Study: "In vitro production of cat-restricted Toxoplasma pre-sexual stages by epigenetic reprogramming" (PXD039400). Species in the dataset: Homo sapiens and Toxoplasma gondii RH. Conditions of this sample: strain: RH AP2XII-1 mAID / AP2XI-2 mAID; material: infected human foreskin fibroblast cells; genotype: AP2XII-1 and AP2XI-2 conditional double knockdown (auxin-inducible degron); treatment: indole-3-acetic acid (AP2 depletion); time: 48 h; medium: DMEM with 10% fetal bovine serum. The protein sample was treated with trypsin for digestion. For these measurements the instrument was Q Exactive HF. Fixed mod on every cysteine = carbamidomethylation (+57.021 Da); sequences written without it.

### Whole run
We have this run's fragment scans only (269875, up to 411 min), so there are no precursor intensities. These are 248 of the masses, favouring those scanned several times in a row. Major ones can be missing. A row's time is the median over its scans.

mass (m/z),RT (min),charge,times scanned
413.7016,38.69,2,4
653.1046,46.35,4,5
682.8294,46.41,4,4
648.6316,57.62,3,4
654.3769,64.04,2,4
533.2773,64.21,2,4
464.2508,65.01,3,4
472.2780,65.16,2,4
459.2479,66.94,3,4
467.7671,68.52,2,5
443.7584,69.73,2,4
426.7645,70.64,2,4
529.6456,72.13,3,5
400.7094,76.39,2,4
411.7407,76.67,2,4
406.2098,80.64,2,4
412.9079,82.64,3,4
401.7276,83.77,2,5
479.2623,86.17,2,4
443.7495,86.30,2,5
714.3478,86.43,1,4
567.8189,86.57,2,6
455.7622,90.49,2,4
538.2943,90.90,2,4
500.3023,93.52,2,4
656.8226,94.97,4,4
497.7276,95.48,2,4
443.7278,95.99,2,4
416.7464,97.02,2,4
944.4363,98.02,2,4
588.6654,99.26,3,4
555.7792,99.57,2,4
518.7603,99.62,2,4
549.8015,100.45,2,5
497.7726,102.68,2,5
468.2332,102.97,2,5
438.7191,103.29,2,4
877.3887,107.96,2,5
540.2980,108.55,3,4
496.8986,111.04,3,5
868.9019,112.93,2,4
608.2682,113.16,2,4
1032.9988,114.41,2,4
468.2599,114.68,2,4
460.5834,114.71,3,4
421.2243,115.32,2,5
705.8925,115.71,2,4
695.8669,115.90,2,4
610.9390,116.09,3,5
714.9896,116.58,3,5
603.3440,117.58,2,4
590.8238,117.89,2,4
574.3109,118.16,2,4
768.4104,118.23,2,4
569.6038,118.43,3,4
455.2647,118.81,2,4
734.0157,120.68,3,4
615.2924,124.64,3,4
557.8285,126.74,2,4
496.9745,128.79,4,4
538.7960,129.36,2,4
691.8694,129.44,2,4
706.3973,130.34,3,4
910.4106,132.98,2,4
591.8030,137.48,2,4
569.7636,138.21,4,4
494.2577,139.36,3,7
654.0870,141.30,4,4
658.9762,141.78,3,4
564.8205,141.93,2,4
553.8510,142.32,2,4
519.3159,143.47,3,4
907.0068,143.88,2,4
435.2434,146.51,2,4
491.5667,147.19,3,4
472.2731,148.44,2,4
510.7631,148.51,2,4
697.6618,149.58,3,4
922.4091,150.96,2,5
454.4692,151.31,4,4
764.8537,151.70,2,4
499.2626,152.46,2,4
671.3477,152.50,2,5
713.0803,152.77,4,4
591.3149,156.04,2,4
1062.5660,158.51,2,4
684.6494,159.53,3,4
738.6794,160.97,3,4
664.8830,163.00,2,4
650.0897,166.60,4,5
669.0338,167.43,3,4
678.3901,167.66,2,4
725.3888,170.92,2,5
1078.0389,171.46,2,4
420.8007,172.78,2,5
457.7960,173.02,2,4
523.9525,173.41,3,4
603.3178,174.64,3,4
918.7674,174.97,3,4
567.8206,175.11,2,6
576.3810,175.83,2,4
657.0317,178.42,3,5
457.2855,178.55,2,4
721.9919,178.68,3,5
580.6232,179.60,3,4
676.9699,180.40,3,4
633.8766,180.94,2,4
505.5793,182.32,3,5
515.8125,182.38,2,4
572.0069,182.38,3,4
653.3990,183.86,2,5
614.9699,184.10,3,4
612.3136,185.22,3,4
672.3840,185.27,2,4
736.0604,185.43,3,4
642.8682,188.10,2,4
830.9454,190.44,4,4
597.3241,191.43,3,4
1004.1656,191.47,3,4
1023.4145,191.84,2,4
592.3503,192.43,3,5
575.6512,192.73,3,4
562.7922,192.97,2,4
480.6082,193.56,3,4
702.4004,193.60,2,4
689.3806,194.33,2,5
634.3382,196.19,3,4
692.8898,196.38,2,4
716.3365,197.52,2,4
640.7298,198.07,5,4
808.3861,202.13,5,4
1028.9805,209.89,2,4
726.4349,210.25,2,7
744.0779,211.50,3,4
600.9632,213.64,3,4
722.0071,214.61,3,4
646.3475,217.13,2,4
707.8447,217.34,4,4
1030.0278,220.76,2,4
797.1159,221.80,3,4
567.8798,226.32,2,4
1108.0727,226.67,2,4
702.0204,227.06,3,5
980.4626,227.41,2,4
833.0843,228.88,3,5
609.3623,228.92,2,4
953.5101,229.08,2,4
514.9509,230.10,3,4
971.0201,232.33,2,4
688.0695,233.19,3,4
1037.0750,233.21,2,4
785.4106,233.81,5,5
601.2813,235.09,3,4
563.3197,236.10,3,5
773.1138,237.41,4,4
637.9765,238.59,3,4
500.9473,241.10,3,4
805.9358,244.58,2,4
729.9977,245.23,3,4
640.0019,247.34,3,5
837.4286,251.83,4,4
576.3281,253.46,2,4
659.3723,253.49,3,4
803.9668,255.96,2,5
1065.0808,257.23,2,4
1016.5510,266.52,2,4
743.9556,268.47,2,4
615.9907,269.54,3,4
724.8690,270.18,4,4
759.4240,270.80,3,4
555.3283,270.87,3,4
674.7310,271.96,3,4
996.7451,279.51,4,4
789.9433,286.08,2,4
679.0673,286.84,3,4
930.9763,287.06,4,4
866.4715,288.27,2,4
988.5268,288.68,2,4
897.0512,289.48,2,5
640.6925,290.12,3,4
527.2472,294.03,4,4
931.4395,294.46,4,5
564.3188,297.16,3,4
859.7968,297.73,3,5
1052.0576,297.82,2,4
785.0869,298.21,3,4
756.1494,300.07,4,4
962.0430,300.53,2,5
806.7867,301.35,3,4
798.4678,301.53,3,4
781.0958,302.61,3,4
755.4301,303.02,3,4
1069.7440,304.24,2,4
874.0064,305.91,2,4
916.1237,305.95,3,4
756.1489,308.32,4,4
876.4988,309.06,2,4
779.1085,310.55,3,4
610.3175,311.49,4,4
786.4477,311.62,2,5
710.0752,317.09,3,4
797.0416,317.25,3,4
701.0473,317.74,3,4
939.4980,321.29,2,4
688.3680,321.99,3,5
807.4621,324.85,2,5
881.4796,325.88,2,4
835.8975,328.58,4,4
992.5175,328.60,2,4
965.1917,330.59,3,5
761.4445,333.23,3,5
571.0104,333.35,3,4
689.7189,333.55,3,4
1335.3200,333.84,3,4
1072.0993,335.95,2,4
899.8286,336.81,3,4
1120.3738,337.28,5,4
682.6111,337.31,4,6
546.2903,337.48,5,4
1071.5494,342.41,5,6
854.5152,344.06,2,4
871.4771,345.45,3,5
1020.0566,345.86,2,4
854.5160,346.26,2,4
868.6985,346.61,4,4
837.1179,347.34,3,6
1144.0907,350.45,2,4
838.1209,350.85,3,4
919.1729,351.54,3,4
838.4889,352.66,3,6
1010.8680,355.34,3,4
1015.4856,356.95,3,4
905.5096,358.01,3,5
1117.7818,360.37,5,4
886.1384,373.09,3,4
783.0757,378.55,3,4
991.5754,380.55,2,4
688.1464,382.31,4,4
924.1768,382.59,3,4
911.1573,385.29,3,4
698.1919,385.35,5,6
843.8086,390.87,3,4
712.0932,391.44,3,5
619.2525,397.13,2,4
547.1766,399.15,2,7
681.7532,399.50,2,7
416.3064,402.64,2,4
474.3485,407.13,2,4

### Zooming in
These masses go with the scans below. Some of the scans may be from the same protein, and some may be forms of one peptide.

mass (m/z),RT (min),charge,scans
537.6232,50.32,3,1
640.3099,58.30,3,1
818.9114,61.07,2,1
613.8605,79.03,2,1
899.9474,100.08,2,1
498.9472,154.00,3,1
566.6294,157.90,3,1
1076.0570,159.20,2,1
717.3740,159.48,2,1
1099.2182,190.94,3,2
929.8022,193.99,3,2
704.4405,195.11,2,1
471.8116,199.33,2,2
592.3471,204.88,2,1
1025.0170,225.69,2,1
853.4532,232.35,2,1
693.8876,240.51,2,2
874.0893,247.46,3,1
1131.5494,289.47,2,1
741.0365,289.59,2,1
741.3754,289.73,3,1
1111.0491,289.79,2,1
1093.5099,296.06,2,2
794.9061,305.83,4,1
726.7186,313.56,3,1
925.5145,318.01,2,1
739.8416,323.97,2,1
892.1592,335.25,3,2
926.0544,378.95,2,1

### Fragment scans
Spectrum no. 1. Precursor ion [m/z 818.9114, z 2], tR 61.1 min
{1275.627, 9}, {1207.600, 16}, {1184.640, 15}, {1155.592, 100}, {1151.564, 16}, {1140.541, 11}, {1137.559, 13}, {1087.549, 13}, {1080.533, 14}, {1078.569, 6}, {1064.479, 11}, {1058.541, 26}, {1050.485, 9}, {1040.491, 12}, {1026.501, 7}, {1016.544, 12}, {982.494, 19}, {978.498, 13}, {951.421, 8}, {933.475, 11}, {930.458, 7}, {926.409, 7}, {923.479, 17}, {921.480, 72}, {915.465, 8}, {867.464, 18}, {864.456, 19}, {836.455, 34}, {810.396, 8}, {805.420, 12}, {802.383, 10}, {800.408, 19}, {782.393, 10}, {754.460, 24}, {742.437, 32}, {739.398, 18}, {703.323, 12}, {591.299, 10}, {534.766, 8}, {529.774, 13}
Ion assignments: 591.30: y5 | 805.42: y7 | 933.48: y8 | 1080.53: y9 | 1151.56: y10 | 915.47: y8-H2O | 810.40: precursor-NH3 2+
Possible identities:
#1 LVSDAAM[+15.9949]QTLSVEEK	90%

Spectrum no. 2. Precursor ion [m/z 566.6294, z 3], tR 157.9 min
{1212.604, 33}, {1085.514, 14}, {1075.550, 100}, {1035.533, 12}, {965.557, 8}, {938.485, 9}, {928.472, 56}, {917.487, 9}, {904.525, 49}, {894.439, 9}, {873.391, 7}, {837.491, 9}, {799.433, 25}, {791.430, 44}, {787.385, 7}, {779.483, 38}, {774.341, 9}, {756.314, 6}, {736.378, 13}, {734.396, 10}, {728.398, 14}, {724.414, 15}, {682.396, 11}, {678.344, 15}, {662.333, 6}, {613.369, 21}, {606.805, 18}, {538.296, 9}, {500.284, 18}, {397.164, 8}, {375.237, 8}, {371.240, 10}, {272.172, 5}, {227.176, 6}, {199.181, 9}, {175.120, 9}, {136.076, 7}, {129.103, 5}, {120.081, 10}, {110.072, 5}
Ion assignments: 175.12: y1 | 272.17: y2 | 371.24: y3 | 500.28: y4 | 613.37: y5 | 728.40: y6 | 799.43: y7 | 928.47: y8 | 1075.55: y9 | 1212.60: y10 | 606.81: y10 2+ | 227.18: b2 | 1085.51: b9 | 199.18: a2 | 397.16: internal MQH | 110.07: immonium H | 120.08: immonium F
Possible identities:
#1 LLMQHFEADIEVPR	99%

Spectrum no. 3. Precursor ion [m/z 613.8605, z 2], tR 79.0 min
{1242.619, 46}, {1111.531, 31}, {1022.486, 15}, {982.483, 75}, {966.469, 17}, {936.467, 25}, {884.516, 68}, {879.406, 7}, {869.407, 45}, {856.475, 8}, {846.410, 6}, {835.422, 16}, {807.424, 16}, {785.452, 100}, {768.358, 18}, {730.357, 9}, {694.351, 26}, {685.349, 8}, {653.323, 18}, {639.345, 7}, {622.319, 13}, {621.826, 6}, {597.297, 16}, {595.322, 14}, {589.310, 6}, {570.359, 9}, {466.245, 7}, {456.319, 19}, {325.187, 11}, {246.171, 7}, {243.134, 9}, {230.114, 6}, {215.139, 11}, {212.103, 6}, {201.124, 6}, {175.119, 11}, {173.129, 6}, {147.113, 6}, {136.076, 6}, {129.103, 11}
Ion assignments: 147.11: y1 | 456.32: y4 | 570.36: y5 | 785.45: y7 | 884.52: y8 | 230.11: b3 | 129.10: y1-H2O | 212.10: b3-H2O | 325.19: b4-H2O | 639.35: b7-H2O
Possible identities:
#1 AASLVSQNPLVK	99%
Apparently also in the isolation window: IELTDETTFR (2+, m/z 612.81): 175.12: y1 | 243.13: b2 | 653.32: y5 | 768.36: y6 | 869.41: y7 | 982.48: y8 | 1111.53: y9

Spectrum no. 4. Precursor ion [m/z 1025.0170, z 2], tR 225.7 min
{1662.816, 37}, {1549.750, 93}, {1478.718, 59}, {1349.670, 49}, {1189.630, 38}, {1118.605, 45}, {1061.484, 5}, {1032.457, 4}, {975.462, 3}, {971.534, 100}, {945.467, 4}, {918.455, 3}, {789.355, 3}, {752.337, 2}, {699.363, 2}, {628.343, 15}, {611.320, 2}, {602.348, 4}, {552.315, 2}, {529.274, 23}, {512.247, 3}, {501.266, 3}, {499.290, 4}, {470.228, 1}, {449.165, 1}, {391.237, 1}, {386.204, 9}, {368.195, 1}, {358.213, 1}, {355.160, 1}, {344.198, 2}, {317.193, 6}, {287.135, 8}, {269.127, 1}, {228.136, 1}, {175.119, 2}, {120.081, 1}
Ion assignments: 175.12: y1 | 317.19: y3 | 529.27: y5 | 628.34: y6 | 971.53: y9 | 1118.61: y10 | 1189.63: y11 | 1349.67: y12 | 1478.72: y13 | 1549.75: y14 | 287.14: b3 | 386.20: b4 | 499.29: b5 | 699.36: b7 | 512.25: y5-NH3 | 611.32: y6-NH3 | 269.13: b3-H2O | 368.20: b4-H2O | 552.32: b6-H2O | 228.14: internal QV | 344.20: internal PFV | 355.16: internal PDAA | 120.08: immonium F
Possible identities:
#1 SAQVIAECAFPFVVPDAAR at M+1	99%

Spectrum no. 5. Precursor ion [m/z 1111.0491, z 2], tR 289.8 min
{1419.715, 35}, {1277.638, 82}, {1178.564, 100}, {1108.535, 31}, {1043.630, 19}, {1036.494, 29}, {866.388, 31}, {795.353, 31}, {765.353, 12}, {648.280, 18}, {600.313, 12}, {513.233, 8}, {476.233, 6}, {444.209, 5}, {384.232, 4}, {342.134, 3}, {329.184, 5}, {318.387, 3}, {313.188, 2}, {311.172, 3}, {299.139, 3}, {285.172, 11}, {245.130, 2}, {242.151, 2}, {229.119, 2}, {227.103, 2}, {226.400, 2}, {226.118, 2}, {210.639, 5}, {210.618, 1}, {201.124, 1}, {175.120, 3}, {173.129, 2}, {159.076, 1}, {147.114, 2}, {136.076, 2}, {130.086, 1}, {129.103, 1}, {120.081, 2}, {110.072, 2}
Ion assignments: 147.11: y1 | 476.23: y4 | 648.28: y6 | 795.35: y7 | 866.39: y8 | 1036.49: y10 | 1178.56: y12 | 1277.64: y13 | 1419.72: y15 | 329.18: b4 | 444.21: b5 | 129.10: y1-H2O | 130.09: y1-NH3 | 201.12: y2-NH3 | 311.17: b4-H2O | 513.23: b6-H2O | 159.08: internal SA | 242.15: internal AAV | 313.19: internal AAAV | 120.08: immonium F
Possible identities:
#1 AGVTDSLSAAAVAAAVAFGDEEAK	90%

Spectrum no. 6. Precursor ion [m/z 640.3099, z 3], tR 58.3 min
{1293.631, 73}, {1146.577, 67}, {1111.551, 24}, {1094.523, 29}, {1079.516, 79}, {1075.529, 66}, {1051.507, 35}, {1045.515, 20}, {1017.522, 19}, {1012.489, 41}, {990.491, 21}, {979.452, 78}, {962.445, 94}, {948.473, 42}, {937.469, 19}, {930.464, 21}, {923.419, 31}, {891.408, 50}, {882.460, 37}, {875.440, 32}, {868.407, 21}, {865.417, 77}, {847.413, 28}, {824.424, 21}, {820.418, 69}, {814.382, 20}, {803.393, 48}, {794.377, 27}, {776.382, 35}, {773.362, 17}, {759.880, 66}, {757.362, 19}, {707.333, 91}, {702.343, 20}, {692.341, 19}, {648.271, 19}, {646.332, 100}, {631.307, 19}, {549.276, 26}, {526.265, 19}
Ion assignments: 776.38: y7 | 891.41: y8 | 962.45: y9 | 1075.53: y10 | 1146.58: y11 | 1293.63: y12 | 759.88: y14 2+ | 803.39: y15 2+ | 702.34: y13-H2O 2+
Possible identities:
#1 SPESPQFALADKEGEGEK	99%

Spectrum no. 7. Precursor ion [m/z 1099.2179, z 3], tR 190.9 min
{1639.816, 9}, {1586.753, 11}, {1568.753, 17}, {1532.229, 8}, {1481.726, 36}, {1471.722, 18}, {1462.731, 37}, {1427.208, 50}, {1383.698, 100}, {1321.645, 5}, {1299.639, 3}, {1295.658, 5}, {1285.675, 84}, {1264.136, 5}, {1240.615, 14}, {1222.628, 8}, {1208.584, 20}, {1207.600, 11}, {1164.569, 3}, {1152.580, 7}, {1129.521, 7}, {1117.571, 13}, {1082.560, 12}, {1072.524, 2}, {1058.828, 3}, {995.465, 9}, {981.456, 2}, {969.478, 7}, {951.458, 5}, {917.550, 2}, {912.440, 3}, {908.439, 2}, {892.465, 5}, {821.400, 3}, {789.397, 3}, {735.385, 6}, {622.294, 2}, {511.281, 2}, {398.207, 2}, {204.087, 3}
Ion assignments: 892.47: y8 | 1117.57: y10 | 1285.68: y12 | 1471.72: y14 | 1586.75: y15 | 1207.60: y23 2+ | 1264.14: y24 2+ | 1299.64: y25 2+ | 1383.70: y27 2+ | 1427.21: y28 2+ | 1462.73: y29 2+ | 1568.75: y15-H2O | 969.48: y18-NH3 2+
Possible identities:
#1 ATAQASPAALSALTSRPDDADPAPQGPFFTAPR	90%

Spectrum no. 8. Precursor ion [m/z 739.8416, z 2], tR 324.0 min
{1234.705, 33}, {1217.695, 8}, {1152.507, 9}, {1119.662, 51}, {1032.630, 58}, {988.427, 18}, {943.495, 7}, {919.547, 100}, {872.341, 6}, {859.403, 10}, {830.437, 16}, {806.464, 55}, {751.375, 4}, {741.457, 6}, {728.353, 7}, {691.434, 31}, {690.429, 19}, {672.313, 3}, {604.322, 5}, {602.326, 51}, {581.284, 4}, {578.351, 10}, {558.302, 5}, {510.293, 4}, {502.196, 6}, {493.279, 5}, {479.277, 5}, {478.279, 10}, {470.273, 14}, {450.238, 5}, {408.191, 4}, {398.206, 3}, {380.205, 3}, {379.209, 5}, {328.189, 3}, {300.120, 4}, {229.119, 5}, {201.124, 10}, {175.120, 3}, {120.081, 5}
Ion assignments: 450.24: y4 | 581.28: y5 | 728.35: y6 | 859.40: y7 | 988.43: y8 | 328.19: b3 | 120.08: immonium F
Possible identities:
#1 VDLYEMFMTAMK	90%

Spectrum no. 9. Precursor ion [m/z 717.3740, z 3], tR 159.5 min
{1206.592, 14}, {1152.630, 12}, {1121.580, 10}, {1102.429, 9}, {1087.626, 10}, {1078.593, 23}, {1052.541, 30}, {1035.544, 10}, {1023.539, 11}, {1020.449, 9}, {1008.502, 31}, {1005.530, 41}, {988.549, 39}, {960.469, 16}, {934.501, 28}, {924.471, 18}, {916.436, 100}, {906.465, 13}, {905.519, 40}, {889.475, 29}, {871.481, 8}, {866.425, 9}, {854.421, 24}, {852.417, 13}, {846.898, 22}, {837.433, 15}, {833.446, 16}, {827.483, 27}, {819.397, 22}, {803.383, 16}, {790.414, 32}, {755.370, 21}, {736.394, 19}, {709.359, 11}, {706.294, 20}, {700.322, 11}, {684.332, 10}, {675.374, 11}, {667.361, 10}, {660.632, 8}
Ion assignments: 706.29: y6 | 819.40: y7 | 916.44: y8 | 854.42: b9 | 1008.50: b11 | 1121.58: b12
Possible identities:
#1 VPLGEESAAPGLLPLSEGEER	90%

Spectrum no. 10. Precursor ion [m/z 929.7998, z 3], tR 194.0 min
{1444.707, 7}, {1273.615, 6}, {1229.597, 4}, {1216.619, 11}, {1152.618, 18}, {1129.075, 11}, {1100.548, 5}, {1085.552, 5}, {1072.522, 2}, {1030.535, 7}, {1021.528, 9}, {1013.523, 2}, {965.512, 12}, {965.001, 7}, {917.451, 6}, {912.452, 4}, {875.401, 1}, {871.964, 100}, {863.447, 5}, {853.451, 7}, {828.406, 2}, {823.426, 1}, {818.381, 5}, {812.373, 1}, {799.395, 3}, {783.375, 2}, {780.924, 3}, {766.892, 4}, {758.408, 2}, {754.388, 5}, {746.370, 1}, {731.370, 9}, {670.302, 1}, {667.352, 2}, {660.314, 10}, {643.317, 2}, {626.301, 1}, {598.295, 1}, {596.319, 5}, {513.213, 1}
Ion assignments: 731.37: y13 2+ | 766.89: y14 2+ | 823.43: y15 2+ | 871.96: y16 2+ | 965.00: y18 2+ | 1021.53: y19 2+ | 1085.55: y20 2+ | 1129.08: y21 2+ | 1273.62: y23 2+ | 828.41: y7-NH3 | 1444.71: y13-NH3 | 863.45: y16-NH3 2+ | 513.21: b4-H2O
Possible identities:
#1 LQCQ[+0.9840]SQLADPLAPSTALFEAEANRR	70%
#2 LQCQSQLADPLAPSTALFEAEANRR at M+1	10%
#3 LQ[+0.9840]CQSQLADPLAPSTALFEAEANRR	10%
Deamidation and a 13C precursor both add about 1 Da.

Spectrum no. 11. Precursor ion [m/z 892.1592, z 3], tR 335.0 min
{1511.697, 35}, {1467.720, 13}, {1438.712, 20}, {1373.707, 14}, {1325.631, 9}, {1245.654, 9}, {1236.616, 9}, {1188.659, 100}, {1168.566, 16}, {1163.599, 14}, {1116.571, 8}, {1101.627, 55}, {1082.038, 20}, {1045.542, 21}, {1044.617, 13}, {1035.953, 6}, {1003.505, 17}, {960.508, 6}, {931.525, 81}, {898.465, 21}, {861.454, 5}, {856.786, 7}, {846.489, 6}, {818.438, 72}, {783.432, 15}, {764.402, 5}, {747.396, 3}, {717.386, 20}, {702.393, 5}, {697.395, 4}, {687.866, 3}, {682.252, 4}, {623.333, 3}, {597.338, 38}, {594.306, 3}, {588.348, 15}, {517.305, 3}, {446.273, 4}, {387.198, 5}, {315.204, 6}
Ion assignments: 446.27: y4 | 517.31: y5 | 588.35: y6 | 717.39: y7 | 818.44: y8 | 931.53: y9 | 1044.62: y10 | 1101.63: y11 | 1188.66: y12 | 764.40: b7 | 861.45: b8 | 1245.65: b12 | 623.33: b12 2+ | 1373.71: b13
Possible identities:
#1 GISIQQHPGLVDQLSGILTEAALSAR	99%

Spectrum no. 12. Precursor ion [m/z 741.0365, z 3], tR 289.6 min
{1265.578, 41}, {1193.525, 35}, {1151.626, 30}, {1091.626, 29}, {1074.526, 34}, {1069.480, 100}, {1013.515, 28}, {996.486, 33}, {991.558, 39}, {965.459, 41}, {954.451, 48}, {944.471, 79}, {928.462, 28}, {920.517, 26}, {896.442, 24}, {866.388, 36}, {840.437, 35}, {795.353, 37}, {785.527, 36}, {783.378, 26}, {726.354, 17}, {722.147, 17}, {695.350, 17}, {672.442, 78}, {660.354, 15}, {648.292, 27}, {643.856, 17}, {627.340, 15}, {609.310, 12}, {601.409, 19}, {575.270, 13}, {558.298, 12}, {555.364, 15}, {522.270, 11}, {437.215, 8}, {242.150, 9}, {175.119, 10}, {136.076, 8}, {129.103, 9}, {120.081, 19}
Ion assignments: 795.35: y7 | 866.39: y8 | 965.46: y9 | 944.47: b11 | 129.10: y1-H2O | 242.15: internal AAV | 120.08: immonium F
Possible identities:
#1 AGVTDSLSAAAVAAAVAFGDEEAK	60%

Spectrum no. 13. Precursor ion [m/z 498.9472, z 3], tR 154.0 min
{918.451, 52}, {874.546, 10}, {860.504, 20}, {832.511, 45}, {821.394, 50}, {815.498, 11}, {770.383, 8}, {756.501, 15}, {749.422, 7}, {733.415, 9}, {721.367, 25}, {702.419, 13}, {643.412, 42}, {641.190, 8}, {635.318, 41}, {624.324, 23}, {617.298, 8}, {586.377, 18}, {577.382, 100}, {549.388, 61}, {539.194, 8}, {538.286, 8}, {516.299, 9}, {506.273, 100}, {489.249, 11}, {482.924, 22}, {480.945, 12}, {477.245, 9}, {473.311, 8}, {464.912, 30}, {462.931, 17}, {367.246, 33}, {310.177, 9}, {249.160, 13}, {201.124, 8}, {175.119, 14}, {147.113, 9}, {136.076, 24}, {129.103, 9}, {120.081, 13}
Ion assignments: 175.12: y1 | 506.27: y4 | 635.32: y5 | 821.39: y6 | 918.45: y7 | 367.25: b3 | 577.38: b5 | 489.25: y4-NH3 | 617.30: y5-H2O | 549.39: a5 | 136.08: immonium Y
Possible identities:
#1 RPLPLPWEPYAR	99%

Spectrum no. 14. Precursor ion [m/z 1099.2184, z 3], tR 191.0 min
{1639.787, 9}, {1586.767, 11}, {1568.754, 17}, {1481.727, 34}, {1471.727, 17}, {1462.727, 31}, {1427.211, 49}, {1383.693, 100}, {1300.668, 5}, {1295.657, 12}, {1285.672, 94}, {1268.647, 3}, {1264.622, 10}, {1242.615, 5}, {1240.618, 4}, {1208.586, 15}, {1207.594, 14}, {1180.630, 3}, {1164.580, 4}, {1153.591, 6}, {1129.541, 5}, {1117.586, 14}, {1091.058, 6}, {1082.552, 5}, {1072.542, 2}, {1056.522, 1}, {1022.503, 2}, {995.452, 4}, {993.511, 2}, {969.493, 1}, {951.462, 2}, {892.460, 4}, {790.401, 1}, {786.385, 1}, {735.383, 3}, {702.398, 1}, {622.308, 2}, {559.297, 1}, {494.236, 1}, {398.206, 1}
Same precursor as scan 7 and at about the same time. Recurring here: scan 7's y10, y12, y14, y15, y23 2+, y27 2+, y28 2+ and y29 2+.
Ion assignments: 892.46: y8 | 1117.59: y10 | 559.30: y10 2+ | 1285.67: y12 | 1471.73: y14 | 1586.77: y15 | 1207.59: y23 2+ | 1383.69: y27 2+ | 1427.21: y28 2+ | 1462.73: y29 2+ | 969.49: b11 | 1268.65: y12-NH3 | 1568.75: y15-H2O | 1129.54: b24-H2O 2+
Possible identities:
#1 ATAQASPAALSALTSRPDDADPAPQGPFFTAPR	90%

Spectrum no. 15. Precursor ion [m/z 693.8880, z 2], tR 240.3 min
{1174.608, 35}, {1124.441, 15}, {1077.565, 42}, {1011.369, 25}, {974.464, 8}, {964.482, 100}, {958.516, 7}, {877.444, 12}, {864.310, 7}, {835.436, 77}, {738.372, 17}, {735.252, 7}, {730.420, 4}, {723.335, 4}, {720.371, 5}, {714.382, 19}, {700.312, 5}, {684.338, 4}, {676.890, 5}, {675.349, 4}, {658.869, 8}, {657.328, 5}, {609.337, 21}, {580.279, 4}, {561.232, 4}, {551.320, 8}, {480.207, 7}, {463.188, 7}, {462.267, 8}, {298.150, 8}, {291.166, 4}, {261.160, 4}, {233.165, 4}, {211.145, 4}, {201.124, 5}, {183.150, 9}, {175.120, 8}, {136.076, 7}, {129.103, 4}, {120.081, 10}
Ion assignments: 291.17: y3 | 551.32: y5 | 714.38: y6 | 877.44: y7 | 964.48: y8 | 1077.57: y9 | 1174.61: y10 | 129.10: y1-H2O | 183.15: internal LP-CO | 201.12: internal LS | 211.15: internal LP | 233.17: internal FL-CO | 261.16: internal FL | 561.23: internal SYYF | 120.08: immonium F | 136.08: immonium Y
Possible identities:
#1 VLPLSYYFLSGK	99%

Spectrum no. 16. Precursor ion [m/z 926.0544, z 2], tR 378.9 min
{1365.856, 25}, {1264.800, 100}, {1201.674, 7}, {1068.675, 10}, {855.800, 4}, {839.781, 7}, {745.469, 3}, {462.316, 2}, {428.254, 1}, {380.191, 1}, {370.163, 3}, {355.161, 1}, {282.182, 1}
Ion assignments: 1068.68: y10 | 1264.80: y12 | 1365.86: y13 | 355.16: b4-H2O
Possible identities:
#1 GVESLTPVAIIEGIALIR	60%

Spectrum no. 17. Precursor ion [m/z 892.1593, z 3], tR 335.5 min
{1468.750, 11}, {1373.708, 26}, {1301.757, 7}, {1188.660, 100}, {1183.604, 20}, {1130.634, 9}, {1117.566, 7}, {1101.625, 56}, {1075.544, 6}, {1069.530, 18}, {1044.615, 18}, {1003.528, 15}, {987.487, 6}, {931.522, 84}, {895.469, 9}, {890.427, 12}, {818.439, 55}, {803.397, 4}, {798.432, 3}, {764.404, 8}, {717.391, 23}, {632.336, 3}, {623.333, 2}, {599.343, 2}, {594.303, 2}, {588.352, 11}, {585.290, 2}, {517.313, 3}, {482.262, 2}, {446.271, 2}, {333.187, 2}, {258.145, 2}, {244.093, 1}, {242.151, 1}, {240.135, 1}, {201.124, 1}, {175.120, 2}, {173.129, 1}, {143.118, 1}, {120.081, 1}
The same precursor as scan 11. The peaks in common include scan 11's y5, y6, y7, y8, y9, y10, y11 and y12.
Ion assignments: 175.12: y1 | 333.19: y3 | 446.27: y4 | 517.31: y5 | 588.35: y6 | 717.39: y7 | 818.44: y8 | 931.52: y9 | 1044.62: y10 | 1101.63: y11 | 1188.66: y12 | 1301.76: y13 | 258.15: b3 | 764.40: b7 | 1130.63: b11 | 623.33: b12 2+ | 1373.71: b13 | 240.14: b3-H2O | 482.26: b5-NH3 | 143.12: a2 | 173.13: internal IS-CO | 201.12: internal IS | 242.15: internal IQ | 244.09: internal DQ
Possible identities:
#1 GISIQQHPGLVDQLSGILTEAALSAR	99%

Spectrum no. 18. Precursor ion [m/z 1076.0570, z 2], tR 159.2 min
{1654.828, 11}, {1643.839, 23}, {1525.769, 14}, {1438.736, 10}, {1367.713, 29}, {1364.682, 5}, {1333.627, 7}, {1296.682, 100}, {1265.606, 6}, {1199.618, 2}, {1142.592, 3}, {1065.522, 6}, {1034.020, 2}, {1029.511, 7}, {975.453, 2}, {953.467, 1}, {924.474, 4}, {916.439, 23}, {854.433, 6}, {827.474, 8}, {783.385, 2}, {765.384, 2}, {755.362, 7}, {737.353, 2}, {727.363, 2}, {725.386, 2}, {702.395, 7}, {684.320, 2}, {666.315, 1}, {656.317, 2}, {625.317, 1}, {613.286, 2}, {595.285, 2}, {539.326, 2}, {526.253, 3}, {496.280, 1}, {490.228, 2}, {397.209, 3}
Ion assignments: 490.23: y4 | 916.44: y8 | 1029.51: y9 | 1142.59: y10 | 1199.62: y11 | 1296.68: y12 | 1367.71: y13 | 1438.74: y14 | 1525.77: y15 | 1654.83: y16 | 496.28: b5 | 625.32: b6 | 783.39: b8 | 854.43: b9 | 765.38: b8-H2O | 397.21: internal PLGE | 526.25: internal PLGEE
Possible identities:
#1 VPLGEESAAPGLLPLSEGEER at M+1	99%

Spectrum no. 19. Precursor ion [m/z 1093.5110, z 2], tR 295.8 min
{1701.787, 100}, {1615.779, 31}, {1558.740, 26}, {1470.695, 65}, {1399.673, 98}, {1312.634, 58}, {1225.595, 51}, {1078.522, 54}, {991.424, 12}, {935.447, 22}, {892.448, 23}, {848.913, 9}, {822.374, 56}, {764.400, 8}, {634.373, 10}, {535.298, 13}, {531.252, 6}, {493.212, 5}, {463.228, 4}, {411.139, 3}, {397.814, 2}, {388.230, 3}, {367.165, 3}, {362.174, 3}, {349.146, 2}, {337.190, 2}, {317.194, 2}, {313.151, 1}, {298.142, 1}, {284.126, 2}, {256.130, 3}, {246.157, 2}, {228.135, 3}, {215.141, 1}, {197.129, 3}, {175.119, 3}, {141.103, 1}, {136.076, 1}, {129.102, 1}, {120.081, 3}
Ion assignments: 175.12: y1 | 246.16: y2 | 317.19: y3 | 388.23: y4 | 535.30: y5 | 634.37: y6 | 892.45: y8 | 1078.52: y9 | 1225.60: y10 | 1312.63: y11 | 1399.67: y12 | 1470.70: y13 | 1701.79: y16 | 935.45: y18 2+ | 298.14: b3-H2O | 256.13: internal PAS | 313.15: internal PASG | 120.08: immonium F
Possible identities:
#1 VSEPASGSASSFWEEVFAAAR at M+1	99%

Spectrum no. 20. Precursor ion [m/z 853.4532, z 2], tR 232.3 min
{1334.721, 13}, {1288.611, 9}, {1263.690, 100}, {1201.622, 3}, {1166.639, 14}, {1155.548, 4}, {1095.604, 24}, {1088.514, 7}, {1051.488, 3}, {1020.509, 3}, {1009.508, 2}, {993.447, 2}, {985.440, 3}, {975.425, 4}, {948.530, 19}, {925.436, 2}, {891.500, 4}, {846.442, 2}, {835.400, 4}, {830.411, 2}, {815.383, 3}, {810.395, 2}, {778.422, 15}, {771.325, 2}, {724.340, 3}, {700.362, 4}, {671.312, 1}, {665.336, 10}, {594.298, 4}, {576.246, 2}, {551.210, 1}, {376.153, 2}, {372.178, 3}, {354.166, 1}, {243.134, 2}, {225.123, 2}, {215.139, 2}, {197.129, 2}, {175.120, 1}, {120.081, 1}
Ion assignments: 175.12: y1 | 594.30: y6 | 665.34: y7 | 778.42: y8 | 891.50: y9 | 948.53: y10 | 1095.60: y11 | 1166.64: y12 | 1263.69: y13 | 1334.72: y14 | 243.13: b2 | 372.18: b3 | 815.38: b8 | 225.12: b2-H2O | 354.17: b3-H2O | 215.14: a2 | 120.08: immonium F
Possible identities:
#1 ELEAPAFGLLAGYGAAR	99%

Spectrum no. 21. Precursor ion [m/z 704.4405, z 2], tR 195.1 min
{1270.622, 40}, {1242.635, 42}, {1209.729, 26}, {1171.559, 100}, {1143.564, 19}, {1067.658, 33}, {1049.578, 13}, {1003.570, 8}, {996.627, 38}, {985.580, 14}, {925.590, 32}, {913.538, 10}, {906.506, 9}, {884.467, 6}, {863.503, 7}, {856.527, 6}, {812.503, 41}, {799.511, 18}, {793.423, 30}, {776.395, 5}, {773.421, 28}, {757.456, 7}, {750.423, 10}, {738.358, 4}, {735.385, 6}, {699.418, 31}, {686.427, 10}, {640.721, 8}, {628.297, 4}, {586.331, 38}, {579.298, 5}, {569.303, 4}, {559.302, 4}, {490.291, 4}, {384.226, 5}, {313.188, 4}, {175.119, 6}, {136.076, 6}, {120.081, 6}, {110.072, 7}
Ion assignments: 175.12: y1 | 586.33: y6 | 699.42: y7 | 812.50: y8 | 925.59: y9 | 996.63: y10 | 1067.66: y11 | 1209.73: y13 | 569.30: y6-NH3 | 313.19: internal VAAA
Possible identities:
#1 VVAAAALLLPGVGTR	99%

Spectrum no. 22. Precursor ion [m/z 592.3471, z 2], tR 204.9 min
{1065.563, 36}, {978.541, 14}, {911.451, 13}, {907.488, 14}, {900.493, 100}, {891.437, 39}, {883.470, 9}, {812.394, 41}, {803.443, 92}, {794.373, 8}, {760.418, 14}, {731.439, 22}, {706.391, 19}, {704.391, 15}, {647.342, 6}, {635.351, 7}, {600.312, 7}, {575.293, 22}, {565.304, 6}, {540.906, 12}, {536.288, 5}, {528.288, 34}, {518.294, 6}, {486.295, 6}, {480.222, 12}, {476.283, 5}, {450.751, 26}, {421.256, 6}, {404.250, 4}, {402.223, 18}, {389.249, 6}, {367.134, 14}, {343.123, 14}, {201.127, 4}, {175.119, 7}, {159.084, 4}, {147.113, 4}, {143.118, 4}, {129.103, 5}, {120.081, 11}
Ion assignments: 175.12: y1 | 421.26: y3 | 536.29: y4 | 635.35: y5 | 706.39: y6 | 803.44: y7 | 402.22: y7 2+ | 900.49: y8 | 450.75: y8 2+ | 883.47: y8-NH3 | 143.12: a2 | 120.08: immonium F
Possible identities:
#1 GILPPAVDVFR	99%

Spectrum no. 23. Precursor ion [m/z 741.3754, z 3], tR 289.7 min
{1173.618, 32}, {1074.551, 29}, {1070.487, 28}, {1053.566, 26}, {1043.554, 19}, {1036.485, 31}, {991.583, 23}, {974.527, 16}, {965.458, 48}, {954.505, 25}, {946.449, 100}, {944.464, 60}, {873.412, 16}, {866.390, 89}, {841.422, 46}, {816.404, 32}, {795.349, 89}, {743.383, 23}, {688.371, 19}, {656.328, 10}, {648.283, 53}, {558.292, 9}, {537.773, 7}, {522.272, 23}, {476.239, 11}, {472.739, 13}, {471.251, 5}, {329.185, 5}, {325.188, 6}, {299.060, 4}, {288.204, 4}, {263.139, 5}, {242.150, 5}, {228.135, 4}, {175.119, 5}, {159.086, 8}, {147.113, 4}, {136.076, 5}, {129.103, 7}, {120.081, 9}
Ion assignments: 147.11: y1 | 476.24: y4 | 648.28: y6 | 795.35: y7 | 866.39: y8 | 965.46: y9 | 1036.49: y10 | 228.14: b3 | 329.19: b4 | 944.46: b11 | 1043.55: b12 | 129.10: y1-H2O | 242.15: internal AAV | 120.08: immonium F
Possible identities:
#1 AGVTDSLSAAAVAAAVAFGDEEAK at M+1	90%

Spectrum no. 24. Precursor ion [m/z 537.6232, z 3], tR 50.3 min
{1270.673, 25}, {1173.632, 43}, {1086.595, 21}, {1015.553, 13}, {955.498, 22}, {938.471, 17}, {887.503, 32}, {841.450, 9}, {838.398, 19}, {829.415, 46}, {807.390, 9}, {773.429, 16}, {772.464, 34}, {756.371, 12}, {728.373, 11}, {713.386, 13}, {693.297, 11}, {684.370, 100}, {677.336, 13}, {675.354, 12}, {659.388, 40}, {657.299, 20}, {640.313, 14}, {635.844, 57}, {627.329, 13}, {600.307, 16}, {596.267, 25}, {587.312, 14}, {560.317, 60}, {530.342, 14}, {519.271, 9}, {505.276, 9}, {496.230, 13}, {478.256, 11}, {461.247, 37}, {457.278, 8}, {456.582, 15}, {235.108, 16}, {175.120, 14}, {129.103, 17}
Ion assignments: 175.12: y1 | 530.34: y4 | 659.39: y5 | 772.46: y6 | 887.50: y7 | 1015.55: y8 | 1086.60: y9 | 1173.63: y10 | 587.31: y10 2+ | 1270.67: y11 | 635.84: y11 2+ | 684.37: y12 2+ | 456.58: y12 3+ | 627.33: y11-NH3 2+ | 675.35: y12-H2O 2+ | 596.27: internal PPSAQD
Possible identities:
#1 DKPPSAQDLEQVKR	99%

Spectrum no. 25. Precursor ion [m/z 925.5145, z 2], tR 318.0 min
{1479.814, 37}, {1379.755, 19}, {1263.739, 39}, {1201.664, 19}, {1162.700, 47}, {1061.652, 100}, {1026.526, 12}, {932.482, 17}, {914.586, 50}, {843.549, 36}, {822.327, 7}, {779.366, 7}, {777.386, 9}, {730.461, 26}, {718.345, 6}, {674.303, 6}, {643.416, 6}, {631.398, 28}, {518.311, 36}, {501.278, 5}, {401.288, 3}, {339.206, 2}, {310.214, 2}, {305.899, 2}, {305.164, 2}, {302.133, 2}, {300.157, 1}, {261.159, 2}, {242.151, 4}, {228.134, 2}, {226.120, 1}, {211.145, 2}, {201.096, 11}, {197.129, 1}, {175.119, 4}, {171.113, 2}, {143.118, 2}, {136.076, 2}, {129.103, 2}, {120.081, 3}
Ion assignments: 175.12: y1 | 518.31: y4 | 631.40: y5 | 730.46: y6 | 843.55: y7 | 914.59: y8 | 1061.65: y9 | 1162.70: y10 | 1263.74: y11 | 1479.81: y13 | 171.11: b2 | 242.15: b3 | 305.16: y2-NH3 | 501.28: y4-NH3 | 143.12: a2 | 197.13: internal PV | 211.15: internal LP | 302.13: internal AET | 310.21: internal VLP | 120.08: immonium F
Possible identities:
#1 GLAETDTTFALVLPVFR	90%

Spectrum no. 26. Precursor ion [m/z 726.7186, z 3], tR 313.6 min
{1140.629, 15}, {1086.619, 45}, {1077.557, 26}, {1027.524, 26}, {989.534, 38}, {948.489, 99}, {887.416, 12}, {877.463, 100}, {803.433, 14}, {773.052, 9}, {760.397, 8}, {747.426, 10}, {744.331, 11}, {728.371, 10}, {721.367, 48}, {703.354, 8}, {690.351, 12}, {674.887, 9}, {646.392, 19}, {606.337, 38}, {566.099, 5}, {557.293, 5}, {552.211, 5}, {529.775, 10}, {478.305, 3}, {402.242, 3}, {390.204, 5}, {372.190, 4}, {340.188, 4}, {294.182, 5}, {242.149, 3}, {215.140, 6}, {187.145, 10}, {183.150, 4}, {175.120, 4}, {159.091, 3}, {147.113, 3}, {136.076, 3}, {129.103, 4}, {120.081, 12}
Ion assignments: 175.12: y1 | 402.24: y3 | 606.34: y5 | 721.37: y6 | 877.46: y8 | 948.49: y9 | 803.43: b7 | 703.35: y6-H2O | 529.78: y10-H2O 2+ | 242.15: internal LQ | 390.20: internal LEF | 120.08: immonium F | 159.09: immonium W
Possible identities:
#1 VKDALEFWLQAGVDGFQVR	90%

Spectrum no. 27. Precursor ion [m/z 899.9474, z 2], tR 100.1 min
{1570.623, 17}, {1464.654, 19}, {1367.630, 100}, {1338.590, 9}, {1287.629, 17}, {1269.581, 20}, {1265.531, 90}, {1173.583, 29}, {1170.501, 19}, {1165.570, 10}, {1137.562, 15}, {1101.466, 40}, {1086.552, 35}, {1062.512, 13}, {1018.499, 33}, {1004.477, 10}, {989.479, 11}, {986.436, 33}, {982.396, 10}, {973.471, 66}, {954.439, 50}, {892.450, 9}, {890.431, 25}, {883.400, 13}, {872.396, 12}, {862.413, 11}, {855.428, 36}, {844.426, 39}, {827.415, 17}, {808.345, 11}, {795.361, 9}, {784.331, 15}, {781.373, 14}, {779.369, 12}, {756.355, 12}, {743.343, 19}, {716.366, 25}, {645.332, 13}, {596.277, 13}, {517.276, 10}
Ion assignments: 855.43: b8 | 1018.50: b9 | 1165.57: b10 | 1367.63: b12 | 890.43: precursor-H2O 2+
Possible identities:
#1 NREDLAGVYFSDVNAK at M+1	65%

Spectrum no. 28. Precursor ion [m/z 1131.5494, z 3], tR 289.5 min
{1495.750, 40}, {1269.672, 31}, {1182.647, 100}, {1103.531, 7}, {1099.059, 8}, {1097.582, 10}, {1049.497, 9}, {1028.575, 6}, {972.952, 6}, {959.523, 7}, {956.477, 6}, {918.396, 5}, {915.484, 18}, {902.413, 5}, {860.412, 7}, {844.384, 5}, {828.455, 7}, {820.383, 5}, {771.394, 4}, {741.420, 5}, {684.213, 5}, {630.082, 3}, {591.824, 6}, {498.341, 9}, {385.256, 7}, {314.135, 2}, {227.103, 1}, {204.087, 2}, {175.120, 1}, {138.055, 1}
Ion assignments: 175.12: y1 | 385.26: y3 | 498.34: y4 | 741.42: y6 | 828.46: y7 | 915.48: y8 | 1028.58: y9 | 1182.65: y11 | 591.82: y11 2+ | 1269.67: y12 | 1495.75: y14 | 860.41: b7 | 956.48: b8-NH3 | 227.10: internal PE | 314.14: internal PES
Possible identities:
#1 EFLDNLQLLASYGTSEDPESPGLSSQDLPLR at M+1	50%
#2 EFLDN[+0.9840]LQLLASYGTSEDPESPGLSSQDLPLR	30%
#3 EFLDNLQ[+0.9840]LLASYGTSEDPESPGLSSQDLPLR	10%
Deamidation and a 13C precursor both add about 1 Da.

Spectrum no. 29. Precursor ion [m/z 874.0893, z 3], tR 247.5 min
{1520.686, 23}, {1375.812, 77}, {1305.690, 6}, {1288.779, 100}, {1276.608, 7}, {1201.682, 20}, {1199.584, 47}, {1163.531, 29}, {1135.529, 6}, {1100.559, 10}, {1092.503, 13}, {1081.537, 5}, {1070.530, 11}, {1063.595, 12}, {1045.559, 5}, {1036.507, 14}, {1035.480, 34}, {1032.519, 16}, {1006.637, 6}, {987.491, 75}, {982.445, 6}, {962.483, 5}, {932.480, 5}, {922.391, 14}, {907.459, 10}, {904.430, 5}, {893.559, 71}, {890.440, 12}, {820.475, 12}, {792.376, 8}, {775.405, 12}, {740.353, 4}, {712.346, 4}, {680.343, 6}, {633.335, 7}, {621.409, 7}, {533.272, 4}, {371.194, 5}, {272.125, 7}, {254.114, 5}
Ion assignments: 633.34: y5 | 775.41: y7 | 890.44: y8 | 987.49: y9 | 1100.56: y10 | 922.39: b8 | 1035.48: b9 | 1092.50: b10 | 1163.53: b11 | 1276.61: b12 | 1520.69: b14 | 1135.53: a11
Possible identities:
#1 GGWAYSHYIGAIDEIPDAAWQATK	90%

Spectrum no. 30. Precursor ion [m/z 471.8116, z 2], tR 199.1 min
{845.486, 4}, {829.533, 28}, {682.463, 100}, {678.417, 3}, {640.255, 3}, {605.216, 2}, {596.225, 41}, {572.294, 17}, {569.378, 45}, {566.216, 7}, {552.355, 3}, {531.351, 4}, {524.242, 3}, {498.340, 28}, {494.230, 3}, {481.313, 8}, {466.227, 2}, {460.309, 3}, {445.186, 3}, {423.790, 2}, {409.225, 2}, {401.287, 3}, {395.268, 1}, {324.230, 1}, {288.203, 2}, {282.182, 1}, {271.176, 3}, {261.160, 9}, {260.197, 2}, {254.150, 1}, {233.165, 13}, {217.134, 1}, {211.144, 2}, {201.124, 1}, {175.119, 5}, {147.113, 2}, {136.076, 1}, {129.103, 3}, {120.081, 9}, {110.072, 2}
Ion assignments: 175.12: y1 | 288.20: y2 | 401.29: y3 | 498.34: y4 | 569.38: y5 | 682.46: y6 | 829.53: y7 | 261.16: b2 | 271.18: y2-NH3 | 481.31: y4-NH3 | 552.36: y5-NH3 | 233.17: a2 | 211.14: internal PL | 282.18: internal IAP | 324.23: internal PLL | 395.27: internal IAPL | 120.08: immonium F
Possible identities:
#1 LFIAPLLR	99%

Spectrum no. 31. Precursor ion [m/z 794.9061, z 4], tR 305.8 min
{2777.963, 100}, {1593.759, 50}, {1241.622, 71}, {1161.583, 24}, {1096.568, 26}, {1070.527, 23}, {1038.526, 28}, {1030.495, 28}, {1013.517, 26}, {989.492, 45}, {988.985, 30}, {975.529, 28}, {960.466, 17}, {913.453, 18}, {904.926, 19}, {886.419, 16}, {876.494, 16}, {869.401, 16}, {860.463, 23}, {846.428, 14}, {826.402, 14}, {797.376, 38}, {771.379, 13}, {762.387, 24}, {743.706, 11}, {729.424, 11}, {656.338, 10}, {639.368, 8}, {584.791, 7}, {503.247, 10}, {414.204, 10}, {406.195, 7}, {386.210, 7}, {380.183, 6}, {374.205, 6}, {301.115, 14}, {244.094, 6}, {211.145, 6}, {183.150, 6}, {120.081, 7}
Ion assignments: 762.39: y6 | 1070.53: y10 | 1593.76: y15 | 797.38: y15 2+ | 988.99: y19 2+ | 1038.53: y20 2+ | 244.09: b2 | 301.12: b3 | 414.20: b4 | 860.46: b16 2+ | 120.08: immonium F | 989.49: y19 2+ M+1
Possible identities:
#1 DQGLAPLYELVAVNVHSGELGGGHYFAYAK at M+1	90%

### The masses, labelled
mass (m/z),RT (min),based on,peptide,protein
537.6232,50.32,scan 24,DKPPSAQDLEQVKR,ARID/BRIGHT DNA binding domain-containing protein (A0A7J6JVP5)
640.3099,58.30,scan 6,SPESPQFALADKEGEGEK,"Ubiquitin carboxyl-terminal hydrolase, putative (V4ZCY1)"
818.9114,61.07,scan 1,LVSDAAM[+15.9949]QTLSVEEK,"Ubiquitin carboxyl-terminal hydrolase, putative (V4ZCY1)"
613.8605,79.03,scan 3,AASLVSQNPLVK,ARID/BRIGHT DNA binding domain-containing protein (A0A7J6JVP5)
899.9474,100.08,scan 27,NREDLAGVYFSDVNAK at M+1 (uncertain),"Ubiquitin carboxyl-terminal hydrolase, putative (V4ZCY1), if the peptide is right"
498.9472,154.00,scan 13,RPLPLPWEPYAR,"Ubiquitin carboxyl-terminal hydrolase, putative (V4ZCY1)"
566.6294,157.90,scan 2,LLMQHFEADIEVPR,"Ubiquitin carboxyl-terminal hydrolase, putative (V4ZCY1)"
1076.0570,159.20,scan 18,VPLGEESAAPGLLPLSEGEER at M+1,ARID/BRIGHT DNA binding domain-containing protein (A0A7J6JVP5)
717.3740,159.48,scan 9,VPLGEESAAPGLLPLSEGEER,ARID/BRIGHT DNA binding domain-containing protein (A0A7J6JVP5)
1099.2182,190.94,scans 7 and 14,ATAQASPAALSALTSRPDDADPAPQGPFFTAPR,ARID/BRIGHT DNA binding domain-containing protein (A0A7J6JVP5)
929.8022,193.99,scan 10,LQCQ[+0.9840]SQLADPLAPSTALFEAEANRR (uncertain),ARID/BRIGHT DNA binding domain-containing protein (A0A7J6JVP5)
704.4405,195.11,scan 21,VVAAAALLLPGVGTR,ARID/BRIGHT DNA binding domain-containing protein (A0A7J6JVP5)
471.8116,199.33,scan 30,LFIAPLLR,ARID/BRIGHT DNA binding domain-containing protein (A0A7J6JVP5)
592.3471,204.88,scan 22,GILPPAVDVFR,ARID/BRIGHT DNA binding domain-containing protein (A0A7J6JVP5)
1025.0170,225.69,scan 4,SAQVIAECAFPFVVPDAAR at M+1,ARID/BRIGHT DNA binding domain-containing protein (A0A7J6JVP5)
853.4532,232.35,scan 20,ELEAPAFGLLAGYGAAR,ARID/BRIGHT DNA binding domain-containing protein (A0A7J6JVP5)
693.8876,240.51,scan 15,VLPLSYYFLSGK,"Ubiquitin carboxyl-terminal hydrolase, putative (V4ZCY1)"
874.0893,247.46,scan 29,GGWAYSHYIGAIDEIPDAAWQATK,ARID/BRIGHT DNA binding domain-containing protein (A0A7J6JVP5)
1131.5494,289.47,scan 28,EFLDNLQLLASYGTSEDPESPGLSSQDLPLR at M+1 (uncertain),"Ubiquitin carboxyl-terminal hydrolase, putative (V4ZCY1)"
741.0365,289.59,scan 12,AGVTDSLSAAAVAAAVAFGDEEAK (uncertain),"ARID/BRIGHT DNA binding domain-containing protein (A0A7J6JVP5), if the peptide is right"
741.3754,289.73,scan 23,AGVTDSLSAAAVAAAVAFGDEEAK at M+1,ARID/BRIGHT DNA binding domain-containing protein (A0A7J6JVP5)
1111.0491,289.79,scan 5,AGVTDSLSAAAVAAAVAFGDEEAK,ARID/BRIGHT DNA binding domain-containing protein (A0A7J6JVP5)
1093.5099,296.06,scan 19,VSEPASGSASSFWEEVFAAAR at M+1,ARID/BRIGHT DNA binding domain-containing protein (A0A7J6JVP5)
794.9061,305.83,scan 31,DQGLAPLYELVAVNVHSGELGGGHYFAYAK at M+1,"Ubiquitin carboxyl-terminal hydrolase, putative (V4ZCY1)"
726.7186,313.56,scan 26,VKDALEFWLQAGVDGFQVR,SLC3A2
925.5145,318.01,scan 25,GLAETDTTFALVLPVFR,"Ubiquitin carboxyl-terminal hydrolase, putative (V4ZCY1)"
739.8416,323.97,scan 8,VDLYEMFMTAMK,ARID/BRIGHT DNA binding domain-containing protein (A0A7J6JVP5)
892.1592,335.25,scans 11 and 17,GISIQQHPGLVDQLSGILTEAALSAR,ARID/BRIGHT DNA binding domain-containing protein (A0A7J6JVP5)
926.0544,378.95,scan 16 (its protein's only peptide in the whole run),GVESLTPVAIIEGIALIR (uncertain),"Uncharacterized protein (V5B1H1), if the peptide is right (rests on one peptide)"

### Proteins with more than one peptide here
- Scans 1, 2, 6, 13, 15, 25, 28 and 31: 8 peptides of Ubiquitin carboxyl-terminal hydrolase, putative (BN1205_049480, V4ZCY1, Toxoplasma gondii). These scans cover residues 44-74, 119-132, 282-293, 300-317, 376-387, 584-598, 773-789 and 1066-1095 of its 1171 residues. Scan 27 may belong here too.
- Scans 3, 4, 5, 7, 8, 9, 10, 11, 14, 17, 18, 19, 20, 21, 22, 23, 24, 29 and 30: 15 peptides of ARID/BRIGHT DNA binding domain-containing protein (TGRH88_060600, A0A7J6JVP5, Toxoplasma gondii). These scans cover residues 31-42, 68-81, 296-306, 337-362, 481-501, 920-936, 1251-1262, 1389-1403, 1736-1743, 1755-1779, 1813-1836, 1851-1904, 1926-1944 and 2564-2587 of its 2721 residues. Scan 12 may belong here too.